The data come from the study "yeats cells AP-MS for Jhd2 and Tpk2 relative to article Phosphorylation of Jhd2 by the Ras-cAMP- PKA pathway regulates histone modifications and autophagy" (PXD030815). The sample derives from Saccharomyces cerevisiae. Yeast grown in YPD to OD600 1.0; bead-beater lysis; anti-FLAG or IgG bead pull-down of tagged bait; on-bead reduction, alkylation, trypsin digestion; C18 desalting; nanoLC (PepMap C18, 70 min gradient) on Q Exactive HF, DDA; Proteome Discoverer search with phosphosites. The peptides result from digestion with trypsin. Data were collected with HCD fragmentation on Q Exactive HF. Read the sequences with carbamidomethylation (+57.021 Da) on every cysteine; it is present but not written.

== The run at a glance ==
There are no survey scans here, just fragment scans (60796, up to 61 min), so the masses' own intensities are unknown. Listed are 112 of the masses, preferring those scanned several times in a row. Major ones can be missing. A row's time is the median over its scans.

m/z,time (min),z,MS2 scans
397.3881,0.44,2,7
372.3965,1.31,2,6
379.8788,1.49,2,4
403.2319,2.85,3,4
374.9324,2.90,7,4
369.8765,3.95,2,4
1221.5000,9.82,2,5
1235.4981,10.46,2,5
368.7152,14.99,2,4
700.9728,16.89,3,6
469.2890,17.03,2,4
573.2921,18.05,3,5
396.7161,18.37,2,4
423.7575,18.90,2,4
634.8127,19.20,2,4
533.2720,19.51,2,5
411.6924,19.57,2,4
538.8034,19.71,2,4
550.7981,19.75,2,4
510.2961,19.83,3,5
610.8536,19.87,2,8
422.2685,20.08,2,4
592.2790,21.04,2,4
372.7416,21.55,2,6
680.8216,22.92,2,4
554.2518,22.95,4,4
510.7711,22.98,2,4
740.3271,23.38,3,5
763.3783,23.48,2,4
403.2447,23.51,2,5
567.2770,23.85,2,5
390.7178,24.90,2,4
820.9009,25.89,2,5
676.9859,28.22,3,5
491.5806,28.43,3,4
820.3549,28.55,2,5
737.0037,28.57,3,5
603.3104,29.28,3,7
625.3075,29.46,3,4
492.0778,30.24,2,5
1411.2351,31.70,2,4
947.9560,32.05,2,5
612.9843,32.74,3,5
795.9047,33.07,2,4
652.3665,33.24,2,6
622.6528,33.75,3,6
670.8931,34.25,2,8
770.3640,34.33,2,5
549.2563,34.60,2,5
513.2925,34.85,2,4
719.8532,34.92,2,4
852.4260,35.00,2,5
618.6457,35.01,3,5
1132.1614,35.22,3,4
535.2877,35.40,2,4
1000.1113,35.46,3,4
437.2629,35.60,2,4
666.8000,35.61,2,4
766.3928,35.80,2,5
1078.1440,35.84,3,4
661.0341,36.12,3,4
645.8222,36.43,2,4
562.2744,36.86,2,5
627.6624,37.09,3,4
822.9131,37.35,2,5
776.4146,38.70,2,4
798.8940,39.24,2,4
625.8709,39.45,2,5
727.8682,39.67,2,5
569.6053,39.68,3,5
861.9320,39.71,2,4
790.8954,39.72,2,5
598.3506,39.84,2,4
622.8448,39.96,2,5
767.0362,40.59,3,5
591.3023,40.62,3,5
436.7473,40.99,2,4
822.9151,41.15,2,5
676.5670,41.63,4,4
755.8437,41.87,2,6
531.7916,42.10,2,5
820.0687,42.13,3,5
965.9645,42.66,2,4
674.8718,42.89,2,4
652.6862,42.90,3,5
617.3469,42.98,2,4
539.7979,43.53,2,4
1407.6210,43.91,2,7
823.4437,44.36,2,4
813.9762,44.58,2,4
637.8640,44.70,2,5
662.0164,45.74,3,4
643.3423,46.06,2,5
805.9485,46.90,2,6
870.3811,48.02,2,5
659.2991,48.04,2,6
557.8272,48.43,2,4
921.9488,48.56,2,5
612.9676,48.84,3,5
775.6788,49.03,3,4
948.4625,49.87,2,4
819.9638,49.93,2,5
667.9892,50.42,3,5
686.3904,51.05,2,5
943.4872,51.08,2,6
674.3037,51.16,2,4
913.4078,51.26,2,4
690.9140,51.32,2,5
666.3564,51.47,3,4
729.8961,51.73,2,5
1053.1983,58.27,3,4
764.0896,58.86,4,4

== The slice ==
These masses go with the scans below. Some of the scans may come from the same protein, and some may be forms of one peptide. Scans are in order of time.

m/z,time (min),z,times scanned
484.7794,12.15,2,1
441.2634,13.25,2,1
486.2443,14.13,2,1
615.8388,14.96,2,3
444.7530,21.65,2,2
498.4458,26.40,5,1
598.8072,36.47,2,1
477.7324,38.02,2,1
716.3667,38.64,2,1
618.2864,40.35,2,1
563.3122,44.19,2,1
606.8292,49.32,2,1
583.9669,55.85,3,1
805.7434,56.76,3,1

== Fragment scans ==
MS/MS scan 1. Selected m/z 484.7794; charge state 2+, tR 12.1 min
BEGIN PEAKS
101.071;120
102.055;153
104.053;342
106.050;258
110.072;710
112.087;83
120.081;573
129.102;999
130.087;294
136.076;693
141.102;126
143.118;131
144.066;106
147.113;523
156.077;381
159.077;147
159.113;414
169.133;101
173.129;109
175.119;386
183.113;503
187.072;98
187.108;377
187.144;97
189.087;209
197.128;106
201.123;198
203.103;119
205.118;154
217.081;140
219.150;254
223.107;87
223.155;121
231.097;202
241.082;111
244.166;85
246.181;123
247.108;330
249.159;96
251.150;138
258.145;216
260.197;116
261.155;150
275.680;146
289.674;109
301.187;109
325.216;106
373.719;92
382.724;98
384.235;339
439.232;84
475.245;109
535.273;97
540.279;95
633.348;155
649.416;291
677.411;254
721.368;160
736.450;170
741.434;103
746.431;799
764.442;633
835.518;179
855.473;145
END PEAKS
Best match: INRPPVSVS, probability 0.99
From: Large ribosomal subunit protein eL18B (RPL18B, P0CX50)
Fragment ions: 106.050 y1 | 112.087 imm(R-NH3) | 187.108 y2-H2O | 205.118 y2 | 289.674 b5^2 | 373.719 b7-H2O^2 | 382.724 b7^2 | 384.235 b3 | 649.416 a6 | 677.411 b6 | 736.450 a7 | 741.434 y7 | 746.431 b7-H2O | 764.442 b7 | 855.473 y8

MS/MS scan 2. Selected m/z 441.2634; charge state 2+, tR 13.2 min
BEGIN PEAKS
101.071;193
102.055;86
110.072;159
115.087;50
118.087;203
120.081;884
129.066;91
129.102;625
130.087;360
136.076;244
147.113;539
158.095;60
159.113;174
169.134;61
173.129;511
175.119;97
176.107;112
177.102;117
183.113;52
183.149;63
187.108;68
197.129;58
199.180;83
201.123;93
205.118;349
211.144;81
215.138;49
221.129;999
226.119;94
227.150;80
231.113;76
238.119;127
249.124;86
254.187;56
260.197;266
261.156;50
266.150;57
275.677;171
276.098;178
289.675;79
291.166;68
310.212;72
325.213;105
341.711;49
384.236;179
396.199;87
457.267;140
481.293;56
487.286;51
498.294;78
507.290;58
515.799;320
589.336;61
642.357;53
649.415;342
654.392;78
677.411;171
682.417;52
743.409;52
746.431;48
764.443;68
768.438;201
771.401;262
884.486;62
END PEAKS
Relative to scan 1, the neutral mass is about 87.03 Da lighter. The peaks in common include scan 1's b3, b5^2, b6 and b7. Shifted by that mass: scan 1's y2 to 118.087 (y1 here), y7 to 654.392 (y6 here), y8 to 768.438 (y7 here).
Best match: INRPPVSV, probability 0.99
From: Large ribosomal subunit protein eL18B (RPL18B, P0CX50)
Fragment ions: 118.087 y1 | 187.108 y2-H2O | 205.118 y2 | 289.675 b5^2 | 384.236 b3 | 481.293 b4 | 498.294 y5 | 649.415 a6 | 654.392 y6 | 677.411 b6 | 746.431 b7-H2O | 764.443 b7 | 768.438 y7

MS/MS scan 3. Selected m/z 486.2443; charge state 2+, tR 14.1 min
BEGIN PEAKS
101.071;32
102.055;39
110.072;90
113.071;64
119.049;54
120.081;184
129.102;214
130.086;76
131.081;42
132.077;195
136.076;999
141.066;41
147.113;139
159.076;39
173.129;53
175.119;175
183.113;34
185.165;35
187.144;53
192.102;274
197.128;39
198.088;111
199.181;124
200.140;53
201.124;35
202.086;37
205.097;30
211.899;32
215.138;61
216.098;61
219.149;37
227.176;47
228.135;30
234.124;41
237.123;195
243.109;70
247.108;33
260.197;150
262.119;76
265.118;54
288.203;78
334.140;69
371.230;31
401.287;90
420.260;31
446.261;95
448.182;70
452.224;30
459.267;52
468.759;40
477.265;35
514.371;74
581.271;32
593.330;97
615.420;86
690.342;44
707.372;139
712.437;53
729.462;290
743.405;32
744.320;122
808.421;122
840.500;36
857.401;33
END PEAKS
Best match: YTNFGEIK, probability 0.99
From: GTP-binding nuclear protein GSP1/CNR1 (GSP1, P32835) (or a close relative)
Fragment ions: 102.055 imm(E) | 120.081 imm(F) | 129.102 y1-H2O | 130.086 y1-NH3 | 136.076 imm(Y) | 147.113 y1 | 237.123 a2 | 247.108 b2-H2O | 260.197 y2 | 265.118 b2 | 334.140 int FGE | 371.230 y3-H2O | 446.261 y4 | 448.182 int NFGE | 593.330 y5 | 690.342 y6-NH3 | 707.372 y6 | 808.421 y7

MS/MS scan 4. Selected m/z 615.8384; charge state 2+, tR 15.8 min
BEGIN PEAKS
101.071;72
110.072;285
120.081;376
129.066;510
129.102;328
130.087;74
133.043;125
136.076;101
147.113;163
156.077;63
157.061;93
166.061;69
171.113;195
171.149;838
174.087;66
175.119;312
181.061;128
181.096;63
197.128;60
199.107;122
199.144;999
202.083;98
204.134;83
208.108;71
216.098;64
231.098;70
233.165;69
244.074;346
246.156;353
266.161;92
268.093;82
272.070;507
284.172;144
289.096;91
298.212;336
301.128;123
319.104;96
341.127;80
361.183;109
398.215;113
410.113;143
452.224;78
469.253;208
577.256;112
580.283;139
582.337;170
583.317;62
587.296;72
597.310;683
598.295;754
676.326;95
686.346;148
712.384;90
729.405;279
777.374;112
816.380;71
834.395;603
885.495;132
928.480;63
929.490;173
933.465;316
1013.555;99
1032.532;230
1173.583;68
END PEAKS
Best match: VVVVGTVTDDAR, probability 0.99
From: Large ribosomal subunit protein eL18B (RPL18B, P0CX50)
Fragment ions: 171.149 a2 | 175.119 y1 | 199.144 b2 | 246.156 y2 | 298.212 b3 | 361.183 y3 | 577.256 y5 | 676.326 y6 | 777.374 y7 | 816.380 y8-H2O | 834.395 y8 | 933.465 y9 | 1032.532 y10

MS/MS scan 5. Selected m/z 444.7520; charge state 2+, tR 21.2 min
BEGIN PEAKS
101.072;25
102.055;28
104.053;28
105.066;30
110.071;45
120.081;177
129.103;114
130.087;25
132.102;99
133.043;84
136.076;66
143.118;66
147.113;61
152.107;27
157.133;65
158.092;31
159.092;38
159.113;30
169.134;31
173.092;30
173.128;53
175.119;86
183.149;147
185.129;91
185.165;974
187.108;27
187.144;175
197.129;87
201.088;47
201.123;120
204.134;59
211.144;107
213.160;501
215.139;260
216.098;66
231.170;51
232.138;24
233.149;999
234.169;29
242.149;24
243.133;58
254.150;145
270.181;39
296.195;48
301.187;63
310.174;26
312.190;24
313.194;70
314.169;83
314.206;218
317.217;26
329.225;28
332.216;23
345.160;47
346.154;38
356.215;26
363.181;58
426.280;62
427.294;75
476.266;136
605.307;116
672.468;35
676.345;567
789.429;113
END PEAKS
Best match: VLAELMGR, probability 0.99
From: Pyruvate dehydrogenase E1 component subunit alpha, mitochondrial (PDA1, P16387)
Fragment ions: 102.055 imm(E) | 104.053 imm(M) | 158.092 y1-NH3 | 175.119 y1 | 185.165 a2 | 213.160 b2 | 232.138 y2 | 314.169 int LAE | 346.154 y3-NH3 | 363.181 y3 | 476.266 y4 | 605.307 y5 | 676.345 y6 | 789.429 y7

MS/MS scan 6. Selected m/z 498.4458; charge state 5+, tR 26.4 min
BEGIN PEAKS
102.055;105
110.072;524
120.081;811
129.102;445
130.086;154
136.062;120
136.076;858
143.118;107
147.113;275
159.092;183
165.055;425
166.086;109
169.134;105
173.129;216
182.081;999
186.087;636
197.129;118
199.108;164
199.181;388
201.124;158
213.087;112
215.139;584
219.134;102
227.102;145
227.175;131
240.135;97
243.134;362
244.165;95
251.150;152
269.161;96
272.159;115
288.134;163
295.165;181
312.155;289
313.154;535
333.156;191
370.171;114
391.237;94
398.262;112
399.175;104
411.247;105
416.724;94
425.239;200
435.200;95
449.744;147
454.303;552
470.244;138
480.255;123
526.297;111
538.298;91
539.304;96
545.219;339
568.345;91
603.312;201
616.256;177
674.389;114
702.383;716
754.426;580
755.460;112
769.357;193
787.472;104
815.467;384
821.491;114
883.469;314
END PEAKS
Best match: KEGDDAPESPDIHFEPVVHLEK, probability 0.60; or anything else, probability 0.40
From: Ran-specific GTPase-activating protein 1 (YRB1, P41920), if the peptide is right
Fragment ions: 102.055 imm(E) | 110.072 imm(H) | 120.081 imm(F) | 129.102 y1-H2O | 130.086 y1-NH3 | 147.113 y1 | 240.135 b2-H2O | 411.247 y7^2 | 526.297 y4 | 545.219 b5 | 616.256 b6 | 821.491 y7

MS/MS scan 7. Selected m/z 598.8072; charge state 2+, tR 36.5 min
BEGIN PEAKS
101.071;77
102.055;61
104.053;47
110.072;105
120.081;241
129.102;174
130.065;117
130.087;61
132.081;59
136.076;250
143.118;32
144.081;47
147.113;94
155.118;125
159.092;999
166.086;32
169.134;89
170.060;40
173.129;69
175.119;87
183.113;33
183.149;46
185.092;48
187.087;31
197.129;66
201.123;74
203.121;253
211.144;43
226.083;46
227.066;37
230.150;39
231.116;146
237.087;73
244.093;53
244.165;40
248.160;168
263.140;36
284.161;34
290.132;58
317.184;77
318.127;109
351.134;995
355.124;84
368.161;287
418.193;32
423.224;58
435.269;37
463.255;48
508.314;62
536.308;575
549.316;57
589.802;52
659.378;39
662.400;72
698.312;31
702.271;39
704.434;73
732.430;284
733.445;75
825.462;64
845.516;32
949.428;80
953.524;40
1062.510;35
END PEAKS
Best match: QDQYLNFIR, probability 0.99
From: SIT4-associating protein SAP155 (SAP155, P43612)
Fragment ions: 101.071 a1 | 120.081 imm(F) | 136.076 imm(Y) | 175.119 y1 | 226.083 b2-H2O | 227.066 b2-NH3 | 244.093 b2 | 355.124 b3-NH3 | 435.269 y3 | 549.316 y4 | 589.802 parent-H2O^2 | 662.400 y5 | 825.462 y6 | 953.524 y7

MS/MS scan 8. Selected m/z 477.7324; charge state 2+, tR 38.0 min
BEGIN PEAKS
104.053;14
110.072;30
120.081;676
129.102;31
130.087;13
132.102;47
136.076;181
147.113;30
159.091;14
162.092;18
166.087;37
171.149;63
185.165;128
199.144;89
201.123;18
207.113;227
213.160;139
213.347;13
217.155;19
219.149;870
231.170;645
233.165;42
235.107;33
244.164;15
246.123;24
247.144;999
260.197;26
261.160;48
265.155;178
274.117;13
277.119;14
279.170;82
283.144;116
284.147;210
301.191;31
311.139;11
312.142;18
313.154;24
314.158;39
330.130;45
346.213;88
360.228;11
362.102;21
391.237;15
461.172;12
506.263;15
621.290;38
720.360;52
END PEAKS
Best match: SFVDDMLK, probability 0.99
From: SIT4-associating protein SAP155 (SAP155, P43612)
Fragment ions: 104.053 imm(M) | 120.081 imm(F) | 129.102 y1-H2O | 130.087 y1-NH3 | 147.113 y1 | 207.113 a2 | 235.107 b2 | 260.197 y2 | 330.130 int VDD | 362.102 int DDM | 391.237 y3 | 461.172 int VDDM | 506.263 y4 | 621.290 y5 | 720.360 y6

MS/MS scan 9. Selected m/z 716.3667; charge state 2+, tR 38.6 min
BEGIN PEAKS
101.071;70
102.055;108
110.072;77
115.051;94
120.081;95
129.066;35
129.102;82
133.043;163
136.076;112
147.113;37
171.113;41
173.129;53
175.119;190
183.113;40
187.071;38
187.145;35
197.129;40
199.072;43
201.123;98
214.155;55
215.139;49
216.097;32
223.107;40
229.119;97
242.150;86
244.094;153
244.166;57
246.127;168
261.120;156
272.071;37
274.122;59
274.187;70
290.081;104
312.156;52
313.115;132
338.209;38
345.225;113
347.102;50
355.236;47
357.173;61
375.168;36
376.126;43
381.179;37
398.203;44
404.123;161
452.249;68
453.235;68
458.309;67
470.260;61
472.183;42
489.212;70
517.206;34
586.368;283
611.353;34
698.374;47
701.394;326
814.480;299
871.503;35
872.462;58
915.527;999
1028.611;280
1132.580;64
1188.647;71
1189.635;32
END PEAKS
Best match: GGECITLDQLAVR, probability 0.99
From: Large ribosomal subunit protein eL18B (RPL18B, P0CX50)
Fragment ions: 101.071 imm(Q) | 102.055 imm(E) | 115.051 b2 | 133.043 imm(C(cam)) | 171.113 int AV | 175.119 y1 | 187.071 int GE | 187.145 int IT-CO | 197.129 int IT-H2O | 201.123 int LD-CO | 214.155 int QL-CO | 215.139 int IT | 216.097 a3 | 229.119 int LD | 242.150 int QL | 244.094 b3 | 246.127 int CI-CO | 272.071 int EC-H2O | 274.122 int CI | 274.187 y2 | 290.081 int EC | 345.225 y3 | 347.102 int GEC | 375.168 int CIT | 376.126 a4 | 404.123 b4 | 458.309 y4 | 470.260 int LDQL | 489.212 a5 | 517.206 b5 | 586.368 y5 | 701.394 y6 | 814.480 y7 | 915.527 y8 | 1028.611 y9 | 1188.647 y10

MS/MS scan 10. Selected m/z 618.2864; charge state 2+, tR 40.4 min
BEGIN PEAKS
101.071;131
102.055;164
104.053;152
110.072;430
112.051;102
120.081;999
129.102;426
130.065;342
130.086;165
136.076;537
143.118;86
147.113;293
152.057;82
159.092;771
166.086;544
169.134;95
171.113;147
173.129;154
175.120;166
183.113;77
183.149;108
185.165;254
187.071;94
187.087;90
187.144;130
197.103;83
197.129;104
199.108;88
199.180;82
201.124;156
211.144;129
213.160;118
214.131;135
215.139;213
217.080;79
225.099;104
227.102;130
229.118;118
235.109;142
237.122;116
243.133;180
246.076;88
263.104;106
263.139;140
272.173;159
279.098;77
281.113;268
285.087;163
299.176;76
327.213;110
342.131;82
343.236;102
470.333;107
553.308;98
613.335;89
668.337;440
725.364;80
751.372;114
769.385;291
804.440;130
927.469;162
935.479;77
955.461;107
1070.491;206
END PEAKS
Best match: GRIPEDTWDF, probability 0.99
From: Pyruvate dehydrogenase E1 component subunit alpha, mitochondrial (PDA1, P16387)
Fragment ions: 102.055 imm(E) | 120.081 imm(F) | 159.092 imm(W) | 166.086 y1 | 197.103 b2-NH3 | 214.131 b2 | 263.104 y2-H2O | 281.113 y2 | 327.213 b3 | 342.131 int PED | 553.308 b5 | 668.337 b6 | 751.372 b7-H2O | 769.385 b7 | 927.469 a8 | 955.461 b8 | 1070.491 b9

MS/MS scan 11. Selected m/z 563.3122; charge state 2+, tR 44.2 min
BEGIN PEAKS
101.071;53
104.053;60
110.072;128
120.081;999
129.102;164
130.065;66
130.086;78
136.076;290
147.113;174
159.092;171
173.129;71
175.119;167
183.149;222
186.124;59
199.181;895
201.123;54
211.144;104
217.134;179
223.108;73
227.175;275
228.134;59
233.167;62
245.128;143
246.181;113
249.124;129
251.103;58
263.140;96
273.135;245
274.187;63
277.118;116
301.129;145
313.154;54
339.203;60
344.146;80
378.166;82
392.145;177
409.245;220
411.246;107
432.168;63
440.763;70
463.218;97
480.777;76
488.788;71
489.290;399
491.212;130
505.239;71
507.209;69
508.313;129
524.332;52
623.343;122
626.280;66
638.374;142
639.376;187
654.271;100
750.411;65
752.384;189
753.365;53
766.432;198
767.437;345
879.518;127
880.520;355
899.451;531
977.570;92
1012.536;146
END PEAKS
Best match: ILFEDVYVK, probability 0.99
From: Pyruvate dehydrogenase E1 component subunit alpha, mitochondrial (PDA1, P16387)
Fragment ions: 120.081 imm(F) | 129.102 y1-H2O | 130.086 y1-NH3 | 136.076 imm(Y) | 147.113 y1 | 199.181 a2 | 227.175 b2 | 246.181 y2 | 249.124 int FE-CO | 263.140 int VY | 277.118 int FE | 344.146 int EDV | 378.166 int DVY | 392.145 int FED | 409.245 y3 | 491.212 int FEDV | 507.209 int EDVY | 508.313 y4 | 623.343 y5 | 752.384 y6 | 899.451 y7 | 1012.536 y8

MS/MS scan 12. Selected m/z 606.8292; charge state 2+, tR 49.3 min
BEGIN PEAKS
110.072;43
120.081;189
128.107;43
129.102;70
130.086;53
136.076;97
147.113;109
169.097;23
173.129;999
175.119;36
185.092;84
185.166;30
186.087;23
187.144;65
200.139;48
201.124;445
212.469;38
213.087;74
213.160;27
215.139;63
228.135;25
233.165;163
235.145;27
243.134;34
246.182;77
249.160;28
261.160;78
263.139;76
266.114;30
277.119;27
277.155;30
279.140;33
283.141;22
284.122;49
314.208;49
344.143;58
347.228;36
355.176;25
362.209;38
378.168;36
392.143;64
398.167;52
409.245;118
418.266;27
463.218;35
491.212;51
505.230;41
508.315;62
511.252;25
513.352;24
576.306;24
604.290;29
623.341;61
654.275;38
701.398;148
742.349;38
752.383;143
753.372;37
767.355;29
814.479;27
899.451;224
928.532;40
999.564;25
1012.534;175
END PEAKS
Against scan 11, the neutral mass is about 87.03 Da heavier. The peaks in common include that scan's y1, y2, y3, y4, y5, y6, y7 and y8. Moved by the same mass: that scan's b2 to 314.208 (b3 here).
Best match: SILFEDVYVK, probability 0.99
From: Pyruvate dehydrogenase E1 component subunit alpha, mitochondrial (PDA1, P16387)
Fragment ions: 120.081 imm(F) | 129.102 y1-H2O | 130.086 y1-NH3 | 136.076 imm(Y) | 147.113 y1 | 173.129 a2 | 201.124 b2 | 233.165 int LF-CO | 235.145 int VY-CO | 246.182 y2 | 261.160 int LF | 263.139 int VY | 277.119 int FE | 314.208 b3 | 344.143 int EDV | 362.209 int VYV | 378.168 int DVY | 392.143 int FED | 409.245 y3 | 491.212 int FEDV | 505.230 int LFED | 508.315 y4 | 623.341 y5 | 752.383 y6 | 899.451 y7 | 1012.534 y8

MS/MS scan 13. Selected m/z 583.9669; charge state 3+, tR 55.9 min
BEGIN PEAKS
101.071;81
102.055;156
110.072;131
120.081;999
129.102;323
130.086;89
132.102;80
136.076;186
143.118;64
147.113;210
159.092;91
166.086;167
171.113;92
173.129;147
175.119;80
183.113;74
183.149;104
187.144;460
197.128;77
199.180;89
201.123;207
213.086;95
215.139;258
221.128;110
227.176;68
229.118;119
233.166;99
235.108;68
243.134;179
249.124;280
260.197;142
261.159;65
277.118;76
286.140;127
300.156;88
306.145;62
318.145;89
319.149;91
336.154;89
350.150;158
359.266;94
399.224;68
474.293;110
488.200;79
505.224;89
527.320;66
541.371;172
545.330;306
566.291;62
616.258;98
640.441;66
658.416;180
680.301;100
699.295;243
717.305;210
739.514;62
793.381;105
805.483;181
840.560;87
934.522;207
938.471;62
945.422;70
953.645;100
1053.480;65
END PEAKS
Best match: KEDDQTVEFLADVLK, probability 0.99
From: Serine/threonine-protein kinase RIM11/MSD1 (RIM11, P38615)
Fragment ions: 101.071 imm(Q) | 102.055 imm(E) | 120.081 imm(F) | 129.102 y1-H2O | 130.086 y1-NH3 | 147.113 y1 | 260.197 y2 | 286.140 int ADV | 300.156 int LAD | 350.150 b6-H2O^2 | 359.266 y3 | 399.224 int LADV | 474.293 y4 | 488.200 b4 | 527.320 y5-H2O | 545.330 y5 | 616.258 b5 | 658.416 y6 | 699.295 b6-H2O | 717.305 b6 | 805.483 y7 | 934.522 y8 | 945.422 b8
Likely interfering peptide: TILTVVPALIK [z=2] - 215.139 b2 | 541.371 y5 | 640.441 y6 | 739.514 y7 | 840.560 y8 | 953.645 y9

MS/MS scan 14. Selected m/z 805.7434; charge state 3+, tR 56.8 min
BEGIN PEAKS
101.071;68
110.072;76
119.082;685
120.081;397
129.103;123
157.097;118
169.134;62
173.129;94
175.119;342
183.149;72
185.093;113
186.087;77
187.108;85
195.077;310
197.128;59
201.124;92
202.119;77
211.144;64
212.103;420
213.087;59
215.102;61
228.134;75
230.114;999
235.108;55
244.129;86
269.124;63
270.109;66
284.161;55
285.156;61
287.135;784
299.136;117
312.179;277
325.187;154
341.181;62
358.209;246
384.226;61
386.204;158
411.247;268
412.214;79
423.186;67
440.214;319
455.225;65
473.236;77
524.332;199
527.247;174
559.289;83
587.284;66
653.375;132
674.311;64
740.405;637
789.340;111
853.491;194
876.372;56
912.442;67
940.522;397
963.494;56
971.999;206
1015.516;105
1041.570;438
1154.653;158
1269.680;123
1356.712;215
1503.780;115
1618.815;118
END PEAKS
Best match: TQGVSPNLDFSDLTSISEIVHR, probability 0.99
From: 2-isopropylmalate synthase 2, mitochondrial (LEU9, Q12166)
Fragment ions: 101.071 imm(Q) | 110.072 imm(H) | 120.081 imm(F) | 129.103 int GV-CO | 157.097 int GV | 173.129 int SI-CO | 175.119 y1 | 185.093 int SP | 186.087 int QG | 187.108 int VS | 201.124 int SI | 202.119 a2 | 212.103 b2-H2O | 213.087 b2-NH3 | 228.134 int NL | 230.114 b2 | 235.108 int FS | 244.129 int GVS | 269.124 b3-H2O | 270.109 b3-NH3 | 284.161 int VSP | 285.156 int QGV | 287.135 b3 | 299.136 int SPN | 312.179 y2 | 325.187 int PNL | 341.181 int GVSP | 358.209 a4 | 386.204 b4 | 411.247 y3 | 440.214 int PNLD | 455.225 b5-H2O | 473.236 b5 | 524.332 y4 | 587.284 int PNLDF | 653.375 y5 | 674.311 int PNLDFS | 740.405 y6 | 853.491 y7 | 912.442 b9 | 940.522 y8 | 971.999 y17^2 | 1015.516 y18^2 | 1041.570 y9 | 1154.653 y10 | 1269.680 y11 | 1356.712 y12 | 1503.780 y13 | 1618.815 y14

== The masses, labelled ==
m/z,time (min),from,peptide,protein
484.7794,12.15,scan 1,INRPPVSVS,RPL18B
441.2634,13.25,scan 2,INRPPVSV,RPL18B
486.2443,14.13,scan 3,YTNFGEIK,GSP1 (or a close relative)
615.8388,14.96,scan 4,VVVVGTVTDDAR,RPL18B
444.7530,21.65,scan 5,VLAELMGR,PDA1
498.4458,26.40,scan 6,KEGDDAPESPDIHFEPVVHLEK (uncertain),"YRB1, if the peptide is right"
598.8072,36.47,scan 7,QDQYLNFIR,SAP155
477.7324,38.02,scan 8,SFVDDMLK,SAP155
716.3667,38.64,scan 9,GGECITLDQLAVR,RPL18B
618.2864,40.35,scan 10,GRIPEDTWDF,PDA1
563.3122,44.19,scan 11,ILFEDVYVK,PDA1
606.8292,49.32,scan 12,SILFEDVYVK,PDA1
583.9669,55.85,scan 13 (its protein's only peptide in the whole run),KEDDQTVEFLADVLK,RIM11 (rests on one peptide)
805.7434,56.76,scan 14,TQGVSPNLDFSDLTSISEIVHR,LEU9

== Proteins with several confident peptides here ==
- Scans 1, 2, 4 and 9: 4 peptides of Large ribosomal subunit protein eL18B (RPL18B, P0CX50). These scans cover residues 57-65, 81-92 and 118-130 of its 186 residues.
- Scans 5, 10, 11 and 12: 4 peptides of Pyruvate dehydrogenase E1 component subunit alpha, mitochondrial (PDA1, P16387). These scans cover residues 154-161, 384-393 and 402-411 of its 420 residues.
- Scans 7 and 8: 2 peptides of SIT4-associating protein SAP155 (SAP155, P43612). These scans cover residues 342-350 and 354-361 of its 1002 residues.